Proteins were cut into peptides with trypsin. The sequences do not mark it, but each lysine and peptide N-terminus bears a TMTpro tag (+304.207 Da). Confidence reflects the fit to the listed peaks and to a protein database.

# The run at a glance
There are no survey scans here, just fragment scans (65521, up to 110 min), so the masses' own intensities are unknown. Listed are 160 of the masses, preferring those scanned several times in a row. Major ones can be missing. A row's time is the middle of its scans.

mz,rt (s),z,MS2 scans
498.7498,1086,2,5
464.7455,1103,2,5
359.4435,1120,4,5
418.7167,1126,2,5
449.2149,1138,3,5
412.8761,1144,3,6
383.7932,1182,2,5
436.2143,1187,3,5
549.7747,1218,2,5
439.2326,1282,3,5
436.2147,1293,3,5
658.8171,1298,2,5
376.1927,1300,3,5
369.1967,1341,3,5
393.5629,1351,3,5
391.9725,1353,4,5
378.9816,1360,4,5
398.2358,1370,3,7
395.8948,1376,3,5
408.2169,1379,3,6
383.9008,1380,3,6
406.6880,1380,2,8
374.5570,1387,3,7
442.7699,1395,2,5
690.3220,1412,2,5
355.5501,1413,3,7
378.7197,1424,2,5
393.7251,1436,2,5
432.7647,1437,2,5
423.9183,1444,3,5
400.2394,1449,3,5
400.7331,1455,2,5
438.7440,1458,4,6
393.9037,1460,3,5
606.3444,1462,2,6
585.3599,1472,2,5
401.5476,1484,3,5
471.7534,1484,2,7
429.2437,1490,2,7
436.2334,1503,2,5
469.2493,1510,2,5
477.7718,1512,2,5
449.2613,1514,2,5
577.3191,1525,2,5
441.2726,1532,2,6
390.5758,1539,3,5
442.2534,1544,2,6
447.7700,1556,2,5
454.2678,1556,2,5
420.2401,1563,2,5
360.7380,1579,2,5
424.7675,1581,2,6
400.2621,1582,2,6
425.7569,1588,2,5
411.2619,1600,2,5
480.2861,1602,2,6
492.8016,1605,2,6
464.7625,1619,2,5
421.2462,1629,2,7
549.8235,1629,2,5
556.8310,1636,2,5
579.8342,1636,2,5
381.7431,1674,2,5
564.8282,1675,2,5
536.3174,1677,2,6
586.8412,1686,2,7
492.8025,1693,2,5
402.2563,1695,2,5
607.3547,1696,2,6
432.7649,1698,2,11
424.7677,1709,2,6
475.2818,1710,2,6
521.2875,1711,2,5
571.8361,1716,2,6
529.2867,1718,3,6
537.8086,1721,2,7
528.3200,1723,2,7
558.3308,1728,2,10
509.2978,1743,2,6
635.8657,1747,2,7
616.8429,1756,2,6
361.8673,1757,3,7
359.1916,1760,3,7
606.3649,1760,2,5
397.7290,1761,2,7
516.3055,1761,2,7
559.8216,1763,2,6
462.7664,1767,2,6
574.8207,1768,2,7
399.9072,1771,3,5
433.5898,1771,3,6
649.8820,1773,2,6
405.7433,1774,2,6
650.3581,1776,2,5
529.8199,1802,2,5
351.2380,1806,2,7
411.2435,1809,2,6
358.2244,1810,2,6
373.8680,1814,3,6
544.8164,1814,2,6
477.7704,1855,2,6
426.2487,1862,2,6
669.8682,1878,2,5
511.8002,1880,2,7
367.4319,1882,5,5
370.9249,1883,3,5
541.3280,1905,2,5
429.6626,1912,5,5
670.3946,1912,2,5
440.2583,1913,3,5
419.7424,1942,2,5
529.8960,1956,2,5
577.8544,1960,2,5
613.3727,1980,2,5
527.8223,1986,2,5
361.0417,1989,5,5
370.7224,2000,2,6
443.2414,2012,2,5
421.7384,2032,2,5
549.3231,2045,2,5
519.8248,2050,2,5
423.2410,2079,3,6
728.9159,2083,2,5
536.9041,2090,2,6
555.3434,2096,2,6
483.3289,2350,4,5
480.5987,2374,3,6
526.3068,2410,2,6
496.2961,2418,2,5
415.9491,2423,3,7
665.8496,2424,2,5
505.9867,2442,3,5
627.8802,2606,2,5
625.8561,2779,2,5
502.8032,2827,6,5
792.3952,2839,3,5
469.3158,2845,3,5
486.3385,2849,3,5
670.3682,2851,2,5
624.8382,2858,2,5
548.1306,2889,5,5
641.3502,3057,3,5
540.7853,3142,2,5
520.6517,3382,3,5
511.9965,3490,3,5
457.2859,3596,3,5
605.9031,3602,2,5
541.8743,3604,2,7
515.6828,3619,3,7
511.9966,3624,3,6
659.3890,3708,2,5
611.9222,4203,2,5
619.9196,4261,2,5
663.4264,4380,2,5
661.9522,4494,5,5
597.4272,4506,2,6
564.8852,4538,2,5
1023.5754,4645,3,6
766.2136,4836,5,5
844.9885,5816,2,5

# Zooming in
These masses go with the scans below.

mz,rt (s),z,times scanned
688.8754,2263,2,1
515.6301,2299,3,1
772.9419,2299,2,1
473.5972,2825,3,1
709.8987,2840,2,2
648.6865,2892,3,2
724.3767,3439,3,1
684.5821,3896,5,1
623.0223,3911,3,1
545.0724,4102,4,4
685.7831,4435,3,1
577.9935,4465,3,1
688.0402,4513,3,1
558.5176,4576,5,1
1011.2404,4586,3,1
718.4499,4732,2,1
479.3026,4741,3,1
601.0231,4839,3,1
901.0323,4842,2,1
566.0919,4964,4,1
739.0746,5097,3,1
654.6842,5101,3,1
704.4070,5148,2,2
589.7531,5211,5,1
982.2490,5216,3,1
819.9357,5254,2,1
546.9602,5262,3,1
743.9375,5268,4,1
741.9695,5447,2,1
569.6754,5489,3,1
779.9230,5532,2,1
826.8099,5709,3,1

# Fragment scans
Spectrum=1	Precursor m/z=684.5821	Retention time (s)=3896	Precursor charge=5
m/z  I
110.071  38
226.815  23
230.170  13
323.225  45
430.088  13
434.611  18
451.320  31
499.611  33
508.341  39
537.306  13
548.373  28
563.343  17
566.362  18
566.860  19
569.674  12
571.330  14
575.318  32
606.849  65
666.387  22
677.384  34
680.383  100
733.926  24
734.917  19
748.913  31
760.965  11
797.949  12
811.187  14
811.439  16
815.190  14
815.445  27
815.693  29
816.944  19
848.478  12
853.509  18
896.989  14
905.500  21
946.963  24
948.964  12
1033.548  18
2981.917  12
Fragment assignments: no ion series assigned
Match: unknown

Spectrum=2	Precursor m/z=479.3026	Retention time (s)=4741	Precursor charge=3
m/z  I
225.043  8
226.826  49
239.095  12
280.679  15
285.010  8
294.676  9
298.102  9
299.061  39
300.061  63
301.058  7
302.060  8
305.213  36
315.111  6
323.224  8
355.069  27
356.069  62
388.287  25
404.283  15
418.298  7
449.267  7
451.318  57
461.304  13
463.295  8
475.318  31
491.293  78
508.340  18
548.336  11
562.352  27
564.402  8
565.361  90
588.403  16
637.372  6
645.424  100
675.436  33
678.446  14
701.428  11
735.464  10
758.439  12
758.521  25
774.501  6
Fragment assignments: 305.213 = whole tag, 451.318 = y1+, 463.295 = a1+, 491.293 = b1+, 508.340 = y2+, 548.336 = y3-NH3+, 565.361 = y3+, 678.446 = y4+, 701.428 = b3+, 735.464 = y5+
Match: WPIGLGGK
Probability: 99%

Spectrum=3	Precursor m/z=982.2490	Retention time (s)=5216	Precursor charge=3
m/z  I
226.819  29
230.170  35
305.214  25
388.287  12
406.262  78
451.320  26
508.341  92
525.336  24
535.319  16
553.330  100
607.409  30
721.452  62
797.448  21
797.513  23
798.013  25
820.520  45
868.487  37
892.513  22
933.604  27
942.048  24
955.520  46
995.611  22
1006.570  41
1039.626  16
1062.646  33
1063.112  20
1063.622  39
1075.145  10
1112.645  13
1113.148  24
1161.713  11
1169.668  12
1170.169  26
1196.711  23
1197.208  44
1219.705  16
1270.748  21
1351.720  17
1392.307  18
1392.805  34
Fragment assignments: 305.214 = whole tag, 406.262 = b1+, 451.320 = y1+, 508.341 = y2+, 525.336 = a2+, 535.319 = b2-H2O+, 553.330 = b2+, 607.409 = y3+, 721.452 = y4+, 797.448 = b4+, 797.513 = y9++, 798.013 = y9++ iso1, 820.520 = y5+, 868.487 = b5+, 892.513 = b11++, 933.604 = y6+, 942.048 = b12++, 955.520 = b6+, 995.611 = y13++, 1006.570 = b13++, 1062.646 = y7+, 1063.112 = b14++, 1063.622 = b14++ iso1, 1112.645 = b15++, 1113.148 = b15++ iso1, 1161.713 = y8+, 1169.668 = b16++, 1170.169 = b16++ iso1, 1196.711 = y17++, 1197.208 = y17++ iso1, 1351.720 = b10+
Match: TFPFASPALDKVEIVNVGK
Probability: 65%
Close rivals: TFPFASPALDKVELVNVGK, probability 35%
The I/L forms fit the peaks equally well.

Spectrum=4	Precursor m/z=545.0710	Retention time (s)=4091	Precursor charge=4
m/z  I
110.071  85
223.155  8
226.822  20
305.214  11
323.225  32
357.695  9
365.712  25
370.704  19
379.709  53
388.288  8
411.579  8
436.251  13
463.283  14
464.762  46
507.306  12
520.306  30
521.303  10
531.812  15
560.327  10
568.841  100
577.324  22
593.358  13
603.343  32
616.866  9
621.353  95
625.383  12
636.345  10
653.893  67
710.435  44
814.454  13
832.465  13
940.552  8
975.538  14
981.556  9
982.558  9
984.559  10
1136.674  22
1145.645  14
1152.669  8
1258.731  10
Fragment assignments: 110.071 = immonium H, 305.214 = whole tag, 370.704 = b5-H2O++, 379.709 = b5++, 436.251 = b6++, 464.762 = b7++, 520.306 = b3+, 521.303 = b8++, 560.327 = y7-NH3++, 568.841 = y7++, 593.358 = a4+, 603.343 = b4-H2O+, 616.866 = y8-NH3++, 621.353 = b4+, 625.383 = y8++, 653.893 = y9++, 710.435 = y10++, 814.454 = b13++, 940.552 = y5+, 1136.674 = y7+
Match: GGTTHIGLPVFNT(+27.99)VK
Probability: 85%

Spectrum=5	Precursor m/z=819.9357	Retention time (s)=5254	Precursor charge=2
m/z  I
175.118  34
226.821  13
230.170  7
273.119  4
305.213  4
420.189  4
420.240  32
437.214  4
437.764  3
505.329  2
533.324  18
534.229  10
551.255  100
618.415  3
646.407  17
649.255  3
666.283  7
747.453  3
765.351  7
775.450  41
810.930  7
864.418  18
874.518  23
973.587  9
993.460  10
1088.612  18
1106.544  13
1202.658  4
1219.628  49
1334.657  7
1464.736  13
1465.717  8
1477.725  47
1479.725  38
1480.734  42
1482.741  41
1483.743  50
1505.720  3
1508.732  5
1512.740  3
Fragment assignments: 175.118 = y1+, 273.119 = y2-NH3+, 305.213 = whole tag, 420.189 = y3-NH3+, 420.240 = b1+, 437.214 = y3+, 505.329 = a2+, 533.324 = b2+, 534.229 = y4-NH3+, 551.255 = y4+, 618.415 = a3+, 646.407 = b3+, 649.255 = y5-NH3+, 666.283 = y5+, 747.453 = a4+, 765.351 = y6+, 775.450 = b4+, 810.930 = parent-H2O++, 864.418 = y7+, 874.518 = b5+, 973.587 = b6+, 993.460 = y8+, 1088.612 = b7+, 1106.544 = y9+, 1202.658 = b8+, 1219.628 = y10+
Match: DLLEVVDNFDR
Probability: 99%

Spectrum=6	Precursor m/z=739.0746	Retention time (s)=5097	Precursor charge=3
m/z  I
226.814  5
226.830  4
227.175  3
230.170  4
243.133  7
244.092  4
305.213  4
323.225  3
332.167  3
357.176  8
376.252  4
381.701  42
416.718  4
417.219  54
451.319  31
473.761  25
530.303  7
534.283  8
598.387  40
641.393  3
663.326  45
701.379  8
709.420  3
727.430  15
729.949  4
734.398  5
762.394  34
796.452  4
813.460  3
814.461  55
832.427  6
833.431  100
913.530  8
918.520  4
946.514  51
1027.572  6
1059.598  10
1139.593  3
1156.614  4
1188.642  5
Fragment assignments: 227.175 = int LL, 243.133 = int LE, 244.092 = int EN, 305.213 = whole tag, 357.176 = int LEN, 451.319 = y1+, 534.283 = b3+, 598.387 = y2+, 663.326 = b4+, 709.420 = y3-H2O+, 727.430 = y3+, 734.398 = a5+, 762.394 = b5+, 796.452 = y4-H2O+, 814.461 = y4+, 833.431 = b6+, 913.530 = y5+, 918.520 = a7+, 946.514 = b7+, 1027.572 = y6+, 1059.598 = b8+, 1139.593 = y7-NH3+, 1156.614 = y7+, 1188.642 = b9+
Match: GGDEVALLENVSEFK
Probability: 99%

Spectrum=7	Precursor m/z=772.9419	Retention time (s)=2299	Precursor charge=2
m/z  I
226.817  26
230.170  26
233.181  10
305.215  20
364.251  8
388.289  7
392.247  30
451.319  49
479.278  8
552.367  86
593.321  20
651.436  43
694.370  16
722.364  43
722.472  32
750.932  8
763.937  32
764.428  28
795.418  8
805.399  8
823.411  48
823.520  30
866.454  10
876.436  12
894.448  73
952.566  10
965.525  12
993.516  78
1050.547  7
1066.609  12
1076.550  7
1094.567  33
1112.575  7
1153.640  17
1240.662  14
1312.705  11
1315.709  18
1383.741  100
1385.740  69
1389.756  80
Fragment assignments: 305.215 = whole tag, 364.251 = a1+, 392.247 = b1+, 451.319 = y1+, 479.278 = b2+, 552.367 = y2+, 593.321 = b3+, 651.436 = y3+, 694.370 = a4+, 722.364 = b4+, 722.472 = y4+, 763.937 = parent-H2O++, 764.428 = parent-NH3++, 795.418 = a5+, 805.399 = b5-H2O+, 823.411 = b5+, 823.520 = y5+, 866.454 = a6+, 876.436 = b6-H2O+, 894.448 = b6+, 952.566 = y6+, 965.525 = a7+, 993.516 = b7+, 1066.609 = y7+, 1076.550 = b8-H2O+, 1094.567 = b8+, 1153.640 = y8+
Match: SSNETAVTK
Probability: 99%

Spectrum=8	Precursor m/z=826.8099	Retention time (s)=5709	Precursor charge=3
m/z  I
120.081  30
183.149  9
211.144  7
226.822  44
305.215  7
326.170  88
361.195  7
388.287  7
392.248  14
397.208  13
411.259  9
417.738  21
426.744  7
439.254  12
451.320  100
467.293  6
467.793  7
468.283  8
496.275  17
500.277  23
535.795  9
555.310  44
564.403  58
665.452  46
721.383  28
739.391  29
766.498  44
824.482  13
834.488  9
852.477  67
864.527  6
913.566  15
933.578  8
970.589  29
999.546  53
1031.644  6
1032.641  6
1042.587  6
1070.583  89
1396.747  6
Fragment assignments: 120.081 = immonium F, 183.149 = int PL-CO, 211.144 = int PL, 305.215 = whole tag, 326.170 = int PLD, 392.248 = b1+, 397.208 = int APLD, 439.254 = int PLDL, 451.320 = y1+, 496.275 = int PLDLG, 555.310 = b2+, 564.403 = y2+, 665.452 = y3+, 721.383 = b4-H2O+, 739.391 = b4+, 766.498 = y4+, 824.482 = a5+, 852.477 = b5+, 913.566 = y5+, 970.589 = y6+, 999.546 = b6+, 1042.587 = a7+, 1070.583 = b7+
Match: SYPSLFAPLDLGFTTLK
Probability: 99%

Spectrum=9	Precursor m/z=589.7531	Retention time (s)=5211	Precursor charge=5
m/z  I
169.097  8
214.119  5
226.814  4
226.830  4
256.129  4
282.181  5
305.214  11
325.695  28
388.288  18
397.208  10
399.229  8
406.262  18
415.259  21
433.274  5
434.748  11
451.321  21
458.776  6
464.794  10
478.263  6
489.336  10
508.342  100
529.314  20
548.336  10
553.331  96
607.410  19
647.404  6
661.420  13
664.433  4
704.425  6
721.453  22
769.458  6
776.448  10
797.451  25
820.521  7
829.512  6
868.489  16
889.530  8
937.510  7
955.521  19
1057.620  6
Fragment assignments: 169.097 = int PA, 214.119 = int VN, 256.129 = int ASP, 282.181 = int PAL, 305.214 = whole tag, 397.208 = int PALD, 406.262 = b1+, 451.321 = y1+, 508.342 = y2+, 548.336 = int DK, 553.331 = b2+, 607.410 = y3+, 647.404 = int DKV, 661.420 = int LDK, 704.425 = y4-NH3+, 721.453 = y4+, 769.458 = a4+, 776.448 = int DKVE, 797.451 = b4+, 820.521 = y5+, 829.512 = int PALDK, 868.489 = b5+, 937.510 = b6-H2O+, 955.521 = b6+
Match: TFPFASPALDKVEIVNVGK
Probability: 65%
Close rivals: TFPFASPALDKVELVNVGK, probability 35%
The I/L forms fit the peaks equally well.

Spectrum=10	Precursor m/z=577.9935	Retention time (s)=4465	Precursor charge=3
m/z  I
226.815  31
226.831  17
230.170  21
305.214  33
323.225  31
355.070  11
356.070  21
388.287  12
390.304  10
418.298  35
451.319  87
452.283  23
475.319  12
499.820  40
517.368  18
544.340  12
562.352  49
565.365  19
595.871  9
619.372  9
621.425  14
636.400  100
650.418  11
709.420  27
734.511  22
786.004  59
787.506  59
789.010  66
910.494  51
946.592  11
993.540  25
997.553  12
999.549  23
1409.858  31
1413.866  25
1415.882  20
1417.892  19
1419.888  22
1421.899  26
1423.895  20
Fragment assignments: 305.214 = whole tag, 390.304 = a1+, 418.298 = b1+, 451.319 = y1+, 475.319 = b2+, 544.340 = b3-H2O+, 562.352 = b3+, 619.372 = y3-NH3+, 636.400 = y3+, 709.420 = b4+, 910.494 = b6+
Match: LGSFSNWGQK
Probability: 99%

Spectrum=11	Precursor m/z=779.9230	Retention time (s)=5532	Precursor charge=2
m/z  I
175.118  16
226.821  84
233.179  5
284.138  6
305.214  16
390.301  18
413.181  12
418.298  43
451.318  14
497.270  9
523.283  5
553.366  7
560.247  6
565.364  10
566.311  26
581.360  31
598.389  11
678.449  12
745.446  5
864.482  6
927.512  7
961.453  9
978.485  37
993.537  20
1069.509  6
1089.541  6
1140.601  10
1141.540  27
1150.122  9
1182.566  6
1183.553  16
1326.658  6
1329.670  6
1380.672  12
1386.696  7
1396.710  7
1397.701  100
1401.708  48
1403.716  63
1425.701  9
Fragment assignments: 175.118 = y1+, 305.214 = whole tag, 390.301 = a1+, 413.181 = int PWE, 418.298 = b1+, 553.366 = a2+, 560.247 = int PWEF, 566.311 = y4+, 581.360 = b2+, 864.482 = b4+, 961.453 = y7-NH3+, 978.485 = y7+, 993.537 = b5+, 1140.601 = b6+, 1141.540 = y8+
Match: LYPWEFMLR
Probability: 99%

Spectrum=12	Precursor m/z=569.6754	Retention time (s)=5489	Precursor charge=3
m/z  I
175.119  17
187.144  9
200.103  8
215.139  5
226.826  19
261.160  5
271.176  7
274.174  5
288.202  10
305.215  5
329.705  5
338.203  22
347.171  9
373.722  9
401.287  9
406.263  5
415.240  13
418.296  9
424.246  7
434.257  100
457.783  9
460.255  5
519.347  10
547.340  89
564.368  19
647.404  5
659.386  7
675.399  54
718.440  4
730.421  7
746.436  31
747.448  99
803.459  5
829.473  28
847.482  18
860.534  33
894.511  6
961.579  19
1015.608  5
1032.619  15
Fragment assignments: 175.119 = y1+, 187.144 = int TI-CO, 200.103 = int QA, 215.139 = int TI, 261.160 = int FL, 271.176 = y2-NH3+, 288.202 = y2+, 305.215 = whole tag, 347.171 = int AQF, 401.287 = y3+, 406.263 = a1+, 434.257 = b1+, 460.255 = int IAQF, 519.347 = a2+, 547.340 = b2+, 647.404 = a3+, 659.386 = y5-NH3+, 675.399 = b3+, 718.440 = a4+, 730.421 = y6-NH3+, 746.436 = b4+, 747.448 = y6+, 829.473 = b5-H2O+, 847.482 = b5+, 860.534 = y7+, 961.579 = y8+, 1032.619 = y9+
Match: EIQATIAQFLIR
Probability: 90%
Close rivals: EIQATIAQFLLR, probability 5%
The I/L forms fit the peaks equally well.

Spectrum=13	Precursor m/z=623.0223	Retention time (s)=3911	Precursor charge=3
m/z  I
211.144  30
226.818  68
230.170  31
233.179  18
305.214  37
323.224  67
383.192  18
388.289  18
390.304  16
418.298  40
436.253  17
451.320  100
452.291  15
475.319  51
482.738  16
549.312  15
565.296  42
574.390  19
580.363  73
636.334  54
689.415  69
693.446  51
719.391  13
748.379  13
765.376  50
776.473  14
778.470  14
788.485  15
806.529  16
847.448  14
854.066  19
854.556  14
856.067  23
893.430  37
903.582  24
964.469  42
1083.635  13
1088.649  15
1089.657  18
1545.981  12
Fragment assignments: 211.144 = int PL, 305.214 = whole tag, 436.253 = b1+, 451.320 = y1+, 452.291 = y5++, 565.296 = b2+, 580.363 = y2+, 636.334 = b3+, 693.446 = y3+, 765.376 = b4+, 806.529 = y4+, 893.430 = b5+, 903.582 = y5+, 964.469 = b6+
Match: MEAEQAPLIEK
Probability: 99%

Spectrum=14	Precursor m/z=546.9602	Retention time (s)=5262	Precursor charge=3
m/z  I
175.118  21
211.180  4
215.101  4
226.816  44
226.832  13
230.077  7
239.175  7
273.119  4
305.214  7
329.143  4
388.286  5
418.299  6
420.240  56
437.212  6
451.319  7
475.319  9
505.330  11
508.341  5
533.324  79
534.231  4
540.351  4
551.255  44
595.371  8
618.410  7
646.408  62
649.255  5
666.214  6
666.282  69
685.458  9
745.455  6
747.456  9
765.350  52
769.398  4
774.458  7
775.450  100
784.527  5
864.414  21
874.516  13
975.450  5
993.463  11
The same neutral mass as scan 5, in a different charge state and at about the same time. Shared peaks include that scan's b5+, y1+, y3+, y4+, y5+, y6+, y7+ and y8+.
Fragment assignments: 175.118 = y1+, 215.101 = int VD, 230.077 = int DN, 273.119 = y2-NH3+, 305.214 = whole tag, 329.143 = int VDN, 420.240 = b1+, 437.212 = y3+, 505.330 = a2+, 533.324 = b2+, 534.231 = y4-NH3+, 551.255 = y4+, 618.410 = a3+, 646.408 = b3+, 649.255 = y5-NH3+, 666.282 = y5+, 747.456 = a4+, 765.350 = y6+, 775.450 = b4+, 864.414 = y7+, 874.516 = b5+, 975.450 = y8-H2O+, 993.463 = y8+
Match: DLLEVVDNFDR
Probability: 99%

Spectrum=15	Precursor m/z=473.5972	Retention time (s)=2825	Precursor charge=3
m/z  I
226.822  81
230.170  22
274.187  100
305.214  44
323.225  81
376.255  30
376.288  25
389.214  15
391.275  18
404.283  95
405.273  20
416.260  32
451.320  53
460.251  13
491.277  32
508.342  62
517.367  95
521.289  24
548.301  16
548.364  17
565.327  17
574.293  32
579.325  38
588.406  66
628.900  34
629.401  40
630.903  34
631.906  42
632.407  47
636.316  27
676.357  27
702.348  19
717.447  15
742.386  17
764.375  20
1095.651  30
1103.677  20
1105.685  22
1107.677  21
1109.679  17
Fragment assignments: 274.187 = y2+, 305.214 = whole tag, 376.288 = a1+, 389.214 = y3+, 404.283 = b1+, 460.251 = y4+, 517.367 = b2+, 574.293 = y5+, 588.406 = b3+, 702.348 = y6+, 717.447 = b4+
Match: VLAEQNADVR
Probability: 90%

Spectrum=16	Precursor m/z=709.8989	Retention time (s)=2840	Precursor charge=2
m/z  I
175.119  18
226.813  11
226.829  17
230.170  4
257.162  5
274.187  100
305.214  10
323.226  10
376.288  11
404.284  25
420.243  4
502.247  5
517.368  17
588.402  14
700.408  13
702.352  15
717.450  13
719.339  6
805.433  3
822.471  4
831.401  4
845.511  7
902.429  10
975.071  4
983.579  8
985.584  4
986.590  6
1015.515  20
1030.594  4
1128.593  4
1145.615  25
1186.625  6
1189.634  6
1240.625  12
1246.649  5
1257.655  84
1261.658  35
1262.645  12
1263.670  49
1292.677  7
The same neutral mass as scan 15, at another charge and at about the same time. The peaks in common include that scan's b1+, b2+, b3+, b4+, y2+ and y6+.
Fragment assignments: 175.119 = y1+, 257.162 = y2-NH3+, 274.187 = y2+, 305.214 = whole tag, 376.288 = a1+, 404.284 = b1+, 517.368 = b2+, 588.402 = b3+, 702.352 = y6+, 717.450 = b4+, 831.401 = y7+, 845.511 = b5+, 902.429 = y8+, 1015.515 = y9+, 1030.594 = b7+, 1128.593 = b8-NH3+, 1145.615 = b8+
Match: VLAEQNADVR
Probability: 99%

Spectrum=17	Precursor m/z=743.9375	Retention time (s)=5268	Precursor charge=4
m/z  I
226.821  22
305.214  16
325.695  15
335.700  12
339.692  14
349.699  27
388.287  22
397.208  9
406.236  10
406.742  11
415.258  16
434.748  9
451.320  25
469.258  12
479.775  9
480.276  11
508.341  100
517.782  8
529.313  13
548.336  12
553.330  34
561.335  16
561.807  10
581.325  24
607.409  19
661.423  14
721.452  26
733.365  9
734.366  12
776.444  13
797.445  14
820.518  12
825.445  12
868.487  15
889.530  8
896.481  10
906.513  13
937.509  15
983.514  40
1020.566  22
Fragment assignments: 305.214 = whole tag, 397.208 = int S(+27.99)PAL, 451.320 = y1+, 508.341 = y2+, 548.336 = int DK, 553.330 = b2+, 607.409 = y3+, 661.423 = int LDK, 721.452 = y4+, 776.444 = int DKVE, 797.445 = b4+, 820.518 = y5+, 868.487 = b5+, 906.513 = b11++, 983.514 = b6+, 1020.566 = b13++
Match: TFPFAS(+27.99)PALDKVEIVNVGK
Probability: 65%
Close rivals: T(+27.99)FPFASPALDKVEIVNVGK, probability 10%; TFPFAS(+27.99)PALDKVELVNVGK, probability 10%

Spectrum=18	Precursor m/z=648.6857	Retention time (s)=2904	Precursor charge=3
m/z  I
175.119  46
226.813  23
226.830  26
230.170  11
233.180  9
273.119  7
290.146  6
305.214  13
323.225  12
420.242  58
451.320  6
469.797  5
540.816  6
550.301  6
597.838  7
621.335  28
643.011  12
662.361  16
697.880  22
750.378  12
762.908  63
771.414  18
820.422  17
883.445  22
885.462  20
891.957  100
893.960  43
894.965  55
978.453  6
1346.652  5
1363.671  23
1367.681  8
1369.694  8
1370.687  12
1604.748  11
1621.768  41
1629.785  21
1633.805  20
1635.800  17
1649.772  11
Fragment assignments: 175.119 = y1+, 273.119 = y2-NH3+, 290.146 = y2+, 305.214 = whole tag, 420.242 = b1+, 540.816 = b4++, 550.301 = y4+, 597.838 = b5++, 621.335 = y5+, 643.011 = parent-NH3+++, 662.361 = b6++, 697.880 = b7++, 750.378 = y6+, 762.908 = y10++, 771.414 = b8++, 885.462 = b10++
Match: N(+0.98)NKNNEAFLDR
Probability: 98%

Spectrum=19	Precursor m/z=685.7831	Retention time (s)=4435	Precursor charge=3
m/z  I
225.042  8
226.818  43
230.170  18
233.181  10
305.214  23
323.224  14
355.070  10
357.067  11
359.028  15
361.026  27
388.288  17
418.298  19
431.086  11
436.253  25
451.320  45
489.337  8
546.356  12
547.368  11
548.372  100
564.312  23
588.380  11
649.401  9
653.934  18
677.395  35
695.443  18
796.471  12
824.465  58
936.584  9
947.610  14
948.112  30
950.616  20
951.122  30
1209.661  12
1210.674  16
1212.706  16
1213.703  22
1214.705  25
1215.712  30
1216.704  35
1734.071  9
Fragment assignments: 305.214 = whole tag, 418.298 = b1+, 451.320 = y1+, 546.356 = b2+
Match: LQALKLETVK
Probability: 90%

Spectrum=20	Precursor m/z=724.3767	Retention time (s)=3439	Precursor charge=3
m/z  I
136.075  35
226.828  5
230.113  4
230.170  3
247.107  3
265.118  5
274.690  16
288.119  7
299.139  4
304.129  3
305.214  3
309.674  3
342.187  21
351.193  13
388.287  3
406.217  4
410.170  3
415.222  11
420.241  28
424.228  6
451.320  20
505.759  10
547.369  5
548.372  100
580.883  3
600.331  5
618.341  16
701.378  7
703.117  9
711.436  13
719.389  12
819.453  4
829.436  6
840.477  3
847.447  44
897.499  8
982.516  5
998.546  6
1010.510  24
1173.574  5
Fragment assignments: 136.075 = immonium Y, 230.113 = int TQ, 247.107 = int YT-H2O, 265.118 = int YT, 274.690 = y2++, 288.119 = int TGE, 305.214 = whole tag, 420.241 = b1+, 451.320 = y1+, 548.372 = y2+, 600.331 = b3-H2O+, 618.341 = b3+, 701.378 = b4-H2O+, 711.436 = y3+, 719.389 = b4+, 819.453 = a5+, 829.436 = b5-H2O+, 840.477 = y4+, 847.447 = b5+, 897.499 = y5+, 982.516 = a6+, 998.546 = y6+, 1010.510 = b6+, 1173.574 = b7+
Match: DPTTQYYTGEYPK
Probability: 99%

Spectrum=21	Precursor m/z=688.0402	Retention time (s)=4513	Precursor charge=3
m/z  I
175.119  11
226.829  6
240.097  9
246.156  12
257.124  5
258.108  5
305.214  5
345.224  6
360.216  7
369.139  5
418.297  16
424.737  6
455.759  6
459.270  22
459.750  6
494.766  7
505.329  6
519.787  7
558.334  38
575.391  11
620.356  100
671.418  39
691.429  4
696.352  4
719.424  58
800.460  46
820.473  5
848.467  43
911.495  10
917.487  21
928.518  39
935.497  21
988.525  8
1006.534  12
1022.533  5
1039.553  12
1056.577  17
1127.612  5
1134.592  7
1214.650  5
Fragment assignments: 175.119 = y1+, 240.097 = int QE-H2O, 246.156 = y2+, 257.124 = int QQ, 258.108 = int QE, 305.214 = whole tag, 345.224 = y3+, 418.297 = b1+, 455.759 = y8-H2O++, 459.270 = y4+, 505.329 = b2+, 519.787 = y9-H2O++, 558.334 = y5+, 620.356 = b3+, 671.418 = y6+, 691.429 = a4+, 719.424 = b4+, 800.460 = y7+, 820.473 = a5+, 848.467 = b5+, 911.495 = y8-NH3+, 917.487 = b6-H2O+, 928.518 = y8+, 935.497 = b6+, 988.525 = b7-H2O+, 1006.534 = b7+, 1039.553 = y9-NH3+, 1056.577 = y9+, 1127.612 = y10+, 1134.592 = b8+, 1214.650 = y11+
Match: LSDVESAQQEIVNVAR
Probability: 99%

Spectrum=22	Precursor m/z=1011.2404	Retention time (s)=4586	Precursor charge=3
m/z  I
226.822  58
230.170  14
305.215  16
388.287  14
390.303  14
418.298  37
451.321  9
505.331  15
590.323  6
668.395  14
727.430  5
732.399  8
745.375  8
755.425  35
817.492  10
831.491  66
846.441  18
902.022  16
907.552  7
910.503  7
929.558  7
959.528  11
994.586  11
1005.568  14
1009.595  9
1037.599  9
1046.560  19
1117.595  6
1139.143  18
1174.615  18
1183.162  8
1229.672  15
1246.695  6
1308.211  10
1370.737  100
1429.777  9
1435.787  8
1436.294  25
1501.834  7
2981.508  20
Fragment assignments: 305.215 = whole tag, 390.303 = a1+, 418.298 = b1+, 505.331 = b2+, 590.323 = y6+, 668.395 = b3+, 727.430 = a4+, 732.399 = y8+, 755.425 = b4+, 831.491 = b9++, 846.441 = y9+, 902.022 = y15++, 907.552 = int PYTLK, 929.558 = b11++, 959.528 = y10+, 1005.568 = parent-NH3+++, 1046.560 = y11+, 1139.143 = y19++, 1174.615 = y12+, 1229.672 = b8+, 1370.737 = y14+
Match: ISYSPYTLKPVQSLNAATAATAR
Probability: 99%

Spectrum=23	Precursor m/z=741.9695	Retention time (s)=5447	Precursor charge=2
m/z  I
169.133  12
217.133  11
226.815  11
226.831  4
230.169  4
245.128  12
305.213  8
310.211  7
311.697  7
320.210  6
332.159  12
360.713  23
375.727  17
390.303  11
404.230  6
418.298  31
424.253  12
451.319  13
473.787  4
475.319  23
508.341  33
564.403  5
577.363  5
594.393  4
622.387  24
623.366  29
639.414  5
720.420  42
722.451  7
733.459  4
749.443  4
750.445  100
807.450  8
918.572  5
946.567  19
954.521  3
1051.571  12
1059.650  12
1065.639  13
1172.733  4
Fragment assignments: 305.213 = whole tag, 390.303 = a1+, 418.298 = b1+, 451.319 = y1+, 564.403 = y2+, 733.459 = b4+, 1065.639 = y6+
Match: LPFAWLK
Probability: 90%
Looks chimeric with: LGFQPVLLPFSPNGK, 3+, precursor 741.44. Ions: 475.319 = b2+, 508.341 = y2+, 622.387 = b3+, 750.445 = b4+, 946.567 = b6+, 1059.650 = b7+, 1172.733 = b8+

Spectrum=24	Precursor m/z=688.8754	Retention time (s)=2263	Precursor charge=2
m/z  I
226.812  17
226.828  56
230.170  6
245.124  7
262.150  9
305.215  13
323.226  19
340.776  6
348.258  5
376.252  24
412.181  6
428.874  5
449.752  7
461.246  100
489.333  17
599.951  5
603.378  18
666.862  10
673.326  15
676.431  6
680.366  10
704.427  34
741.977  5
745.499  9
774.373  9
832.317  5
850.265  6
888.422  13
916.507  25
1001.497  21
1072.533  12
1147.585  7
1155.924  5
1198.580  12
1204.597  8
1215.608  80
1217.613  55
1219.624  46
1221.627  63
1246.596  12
Fragment assignments: 245.124 = y2-NH3+, 262.150 = y2+, 305.215 = whole tag, 348.258 = a1+, 376.252 = b1+, 412.181 = int PDAQ, 461.246 = y4+, 489.333 = b2+, 603.378 = b3+, 673.326 = y6+, 676.431 = a4+, 680.366 = parent-NH3++, 704.427 = b4+, 774.373 = y7+, 888.422 = y8+, 916.507 = b6+, 1001.497 = y9+
Match: ALNTPDAQSR
Probability: 99%

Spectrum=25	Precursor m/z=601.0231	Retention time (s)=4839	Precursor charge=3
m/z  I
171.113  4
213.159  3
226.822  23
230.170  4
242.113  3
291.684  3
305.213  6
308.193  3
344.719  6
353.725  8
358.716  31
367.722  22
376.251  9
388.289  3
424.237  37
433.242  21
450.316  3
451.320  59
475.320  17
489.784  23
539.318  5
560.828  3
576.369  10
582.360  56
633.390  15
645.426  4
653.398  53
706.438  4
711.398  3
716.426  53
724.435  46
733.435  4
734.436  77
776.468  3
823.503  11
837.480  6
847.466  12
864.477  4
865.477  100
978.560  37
Fragment assignments: 171.113 = int VA, 213.159 = int LV, 291.684 = y2++, 305.213 = whole tag, 376.251 = b1+, 451.320 = y1+, 475.320 = b2+, 576.369 = b3+, 582.360 = y2+, 633.390 = b4+, 653.398 = y3+, 706.438 = a5+, 716.426 = b5-H2O+, 724.435 = y4+, 734.436 = b5+, 823.503 = y5+, 837.480 = a6+, 847.466 = b6-H2O+, 865.477 = b6+, 978.560 = b7+
Match: AVTGTMLVAAMK
Probability: 99%

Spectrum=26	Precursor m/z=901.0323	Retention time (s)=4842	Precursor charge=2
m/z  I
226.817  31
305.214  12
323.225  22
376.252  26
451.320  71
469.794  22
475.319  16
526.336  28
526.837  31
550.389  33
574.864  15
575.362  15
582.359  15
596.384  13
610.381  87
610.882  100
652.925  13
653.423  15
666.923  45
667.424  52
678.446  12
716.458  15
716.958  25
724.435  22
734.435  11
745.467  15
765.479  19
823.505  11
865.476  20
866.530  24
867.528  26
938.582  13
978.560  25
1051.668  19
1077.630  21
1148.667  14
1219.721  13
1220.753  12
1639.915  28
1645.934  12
The same neutral mass as scan 25, at another charge and at about the same time. The peaks in common include scan 25's b2+, b5+, b6+, b7+, y1+, y2+, y4+ and y5+.
Fragment assignments: 305.214 = whole tag, 376.252 = b1+, 451.320 = y1+, 475.319 = b2+, 582.359 = y2+, 724.435 = y4+, 734.435 = b5+, 823.505 = y5+, 865.476 = b6+, 978.560 = b7+, 1077.630 = b8+, 1148.667 = b9+
Match: AVTGTMLVAAMK
Probability: 99%

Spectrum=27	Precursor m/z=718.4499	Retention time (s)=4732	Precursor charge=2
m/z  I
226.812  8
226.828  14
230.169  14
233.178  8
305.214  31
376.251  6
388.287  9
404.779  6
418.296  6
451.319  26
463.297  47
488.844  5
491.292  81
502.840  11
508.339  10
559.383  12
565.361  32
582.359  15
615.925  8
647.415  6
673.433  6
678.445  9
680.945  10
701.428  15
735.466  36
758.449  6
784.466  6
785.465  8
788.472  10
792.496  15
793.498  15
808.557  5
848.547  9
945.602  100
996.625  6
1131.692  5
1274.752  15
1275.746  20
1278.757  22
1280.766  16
Same neutral mass as scan 2, at another charge and at about the same time. Shared peaks include that scan's b1+, b3+, y1+, y2+, y3+, y4+ and y5+.
Fragment assignments: 305.214 = whole tag, 451.319 = y1+, 463.297 = a1+, 491.292 = b1+, 508.339 = y2+, 565.361 = y3+, 673.433 = a3+, 678.445 = y4+, 701.428 = b3+, 735.466 = y5+, 758.449 = b4+, 848.547 = y6+, 945.602 = y7+
Match: WPIGLGGK
Probability: 99%

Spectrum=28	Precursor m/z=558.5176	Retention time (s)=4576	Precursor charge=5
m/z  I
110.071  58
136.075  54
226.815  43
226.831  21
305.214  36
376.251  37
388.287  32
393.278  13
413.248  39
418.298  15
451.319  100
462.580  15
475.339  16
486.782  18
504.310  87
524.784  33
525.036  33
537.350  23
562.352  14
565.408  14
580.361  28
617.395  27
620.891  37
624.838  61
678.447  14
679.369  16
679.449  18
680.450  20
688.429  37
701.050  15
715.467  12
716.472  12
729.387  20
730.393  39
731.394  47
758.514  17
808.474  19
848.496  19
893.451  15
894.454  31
Fragment assignments: 110.071 = immonium H, 136.075 = immonium Y, 305.214 = whole tag, 376.251 = b1+, 413.248 = b5++, 451.319 = y1+, 462.580 = b9+++, 486.782 = b6++, 504.310 = b2+, 562.352 = y2-H2O+, 580.361 = y2+, 617.395 = b3+, 620.891 = y5++, 624.838 = b8++, 688.429 = b4+, 701.050 = y11+++, 808.474 = y4+
Match: AQIAHFFEHYKDLEK
Probability: 99%

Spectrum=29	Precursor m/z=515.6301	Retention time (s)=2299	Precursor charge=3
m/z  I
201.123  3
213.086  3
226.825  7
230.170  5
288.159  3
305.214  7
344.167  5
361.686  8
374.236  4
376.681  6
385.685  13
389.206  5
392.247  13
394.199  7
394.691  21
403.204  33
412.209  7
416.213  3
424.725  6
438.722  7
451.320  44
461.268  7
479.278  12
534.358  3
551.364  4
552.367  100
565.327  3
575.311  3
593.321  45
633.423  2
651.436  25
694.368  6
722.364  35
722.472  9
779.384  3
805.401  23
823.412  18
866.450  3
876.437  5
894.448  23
The same neutral mass as scan 7, in a different charge state and at about the same time. The peaks in common include that scan's b3+, b4+, b5+, b6+, y1+, y2+, y3+ and y4+.
Fragment assignments: 201.123 = int VT, 305.214 = whole tag, 392.247 = b1+, 451.320 = y1+, 461.268 = b2-H2O+, 479.278 = b2+, 534.358 = y2-H2O+, 552.367 = y2+, 565.327 = a3+, 575.311 = b3-H2O+, 593.321 = b3+, 633.423 = y3-H2O+, 651.436 = y3+, 694.368 = a4+, 722.364 = b4+, 722.472 = y4+, 805.401 = b5-H2O+, 823.412 = b5+, 866.450 = a6+, 876.437 = b6-H2O+, 894.448 = b6+
Match: SSNETAVTK
Probability: 99%

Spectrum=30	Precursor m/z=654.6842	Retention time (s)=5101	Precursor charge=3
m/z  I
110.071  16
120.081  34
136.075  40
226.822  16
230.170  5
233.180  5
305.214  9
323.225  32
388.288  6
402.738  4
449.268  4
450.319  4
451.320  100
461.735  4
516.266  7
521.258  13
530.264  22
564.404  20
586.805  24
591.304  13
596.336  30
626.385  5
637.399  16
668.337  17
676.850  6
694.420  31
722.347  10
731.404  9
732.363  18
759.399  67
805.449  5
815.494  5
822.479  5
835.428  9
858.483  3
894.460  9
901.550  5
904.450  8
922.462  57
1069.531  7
Fragment assignments: 120.081 = immonium F, 136.075 = immonium Y, 305.214 = whole tag, 449.268 = b2+, 451.320 = y1+, 596.336 = b3+, 637.399 = y2+, 694.420 = y3+, 731.404 = a4+, 759.399 = b4+, 805.449 = y4-NH3+, 822.479 = y4+, 904.450 = b5-H2O+, 922.462 = b5+, 1069.531 = b6+
Match: SGFYYFAQGWK
Probability: 99%

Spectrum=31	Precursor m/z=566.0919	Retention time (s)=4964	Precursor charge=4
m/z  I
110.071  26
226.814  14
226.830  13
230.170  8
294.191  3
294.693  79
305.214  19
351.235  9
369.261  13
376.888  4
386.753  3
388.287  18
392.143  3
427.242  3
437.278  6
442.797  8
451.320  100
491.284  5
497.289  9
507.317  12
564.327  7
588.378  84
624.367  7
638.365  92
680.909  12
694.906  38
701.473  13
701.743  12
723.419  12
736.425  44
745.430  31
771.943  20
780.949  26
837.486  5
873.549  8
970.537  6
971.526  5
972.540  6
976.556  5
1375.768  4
Fragment assignments: 110.071 = immonium H, 294.693 = y2++, 305.214 = whole tag, 351.235 = y3++, 369.261 = b1++, 386.753 = y4++, 392.143 = int FED, 437.278 = y5++, 442.797 = b2++, 451.320 = y1+, 507.317 = b3++, 588.378 = y2+, 638.365 = b5++, 694.906 = b6++, 736.425 = b7-H2O++, 745.430 = b7++, 771.943 = b8-H2O++, 780.949 = b8++, 837.486 = b9++, 873.549 = y5+
Match: KFEDFLTALHK
Probability: 99%

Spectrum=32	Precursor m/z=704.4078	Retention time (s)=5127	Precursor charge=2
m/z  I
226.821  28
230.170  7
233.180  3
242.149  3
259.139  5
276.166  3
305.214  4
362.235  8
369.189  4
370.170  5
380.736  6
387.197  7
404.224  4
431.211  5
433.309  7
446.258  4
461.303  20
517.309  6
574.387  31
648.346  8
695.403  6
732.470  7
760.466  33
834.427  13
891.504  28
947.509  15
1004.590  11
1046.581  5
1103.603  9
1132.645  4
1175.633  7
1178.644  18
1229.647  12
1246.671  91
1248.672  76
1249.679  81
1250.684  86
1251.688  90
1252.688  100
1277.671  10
Fragment assignments: 259.139 = y2-NH3+, 276.166 = y2+, 305.214 = whole tag, 362.235 = b1+, 387.197 = y3-NH3+, 404.224 = y3+, 431.211 = int LWM, 433.309 = a2+, 461.303 = b2+, 517.309 = y4+, 574.387 = b3+, 648.346 = y5+, 695.403 = parent-H2O++, 732.470 = a4+, 760.466 = b4+, 834.427 = y6+, 891.504 = b5+, 947.509 = y7+, 1004.590 = b6+, 1046.581 = y8+, 1132.645 = b7+
Match: GVLWMLQTR
Probability: 99%

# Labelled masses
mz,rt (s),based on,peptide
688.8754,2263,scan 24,ALNTPDAQSR
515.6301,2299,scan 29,SSNETAVTK
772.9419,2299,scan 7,SSNETAVTK
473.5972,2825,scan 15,VLAEQNADVR
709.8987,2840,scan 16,VLAEQNADVR
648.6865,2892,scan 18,N(+0.98)NKNNEAFLDR
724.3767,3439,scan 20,DPTTQYYTGEYPK
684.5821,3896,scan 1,unknown
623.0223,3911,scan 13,MEAEQAPLIEK
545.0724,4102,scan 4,GGTTHIGLPVFNT(+27.99)VK
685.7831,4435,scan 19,LQALKLETVK
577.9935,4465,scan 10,LGSFSNWGQK
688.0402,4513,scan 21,LSDVESAQQEIVNVAR
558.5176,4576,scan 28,AQIAHFFEHYKDLEK
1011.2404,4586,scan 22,ISYSPYTLKPVQSLNAATAATAR
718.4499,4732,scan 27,WPIGLGGK
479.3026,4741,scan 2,WPIGLGGK
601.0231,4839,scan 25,AVTGTMLVAAMK
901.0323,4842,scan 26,AVTGTMLVAAMK
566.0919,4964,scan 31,KFEDFLTALHK
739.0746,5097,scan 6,GGDEVALLENVSEFK
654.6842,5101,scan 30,SGFYYFAQGWK
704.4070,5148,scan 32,GVLWMLQTR
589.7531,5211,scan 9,TFPFASPALDKVEIVNVGK (I or L uncertain)
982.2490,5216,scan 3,TFPFASPALDKVEIVNVGK (I or L uncertain)
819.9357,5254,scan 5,DLLEVVDNFDR
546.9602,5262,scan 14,DLLEVVDNFDR
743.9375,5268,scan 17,TFPFAS(+27.99)PALDKVEIVNVGK (site uncertain)
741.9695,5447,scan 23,LPFAWLK
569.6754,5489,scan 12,EIQATIAQFLIR
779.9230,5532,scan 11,LYPWEFMLR
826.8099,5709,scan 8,SYPSLFAPLDLGFTTLK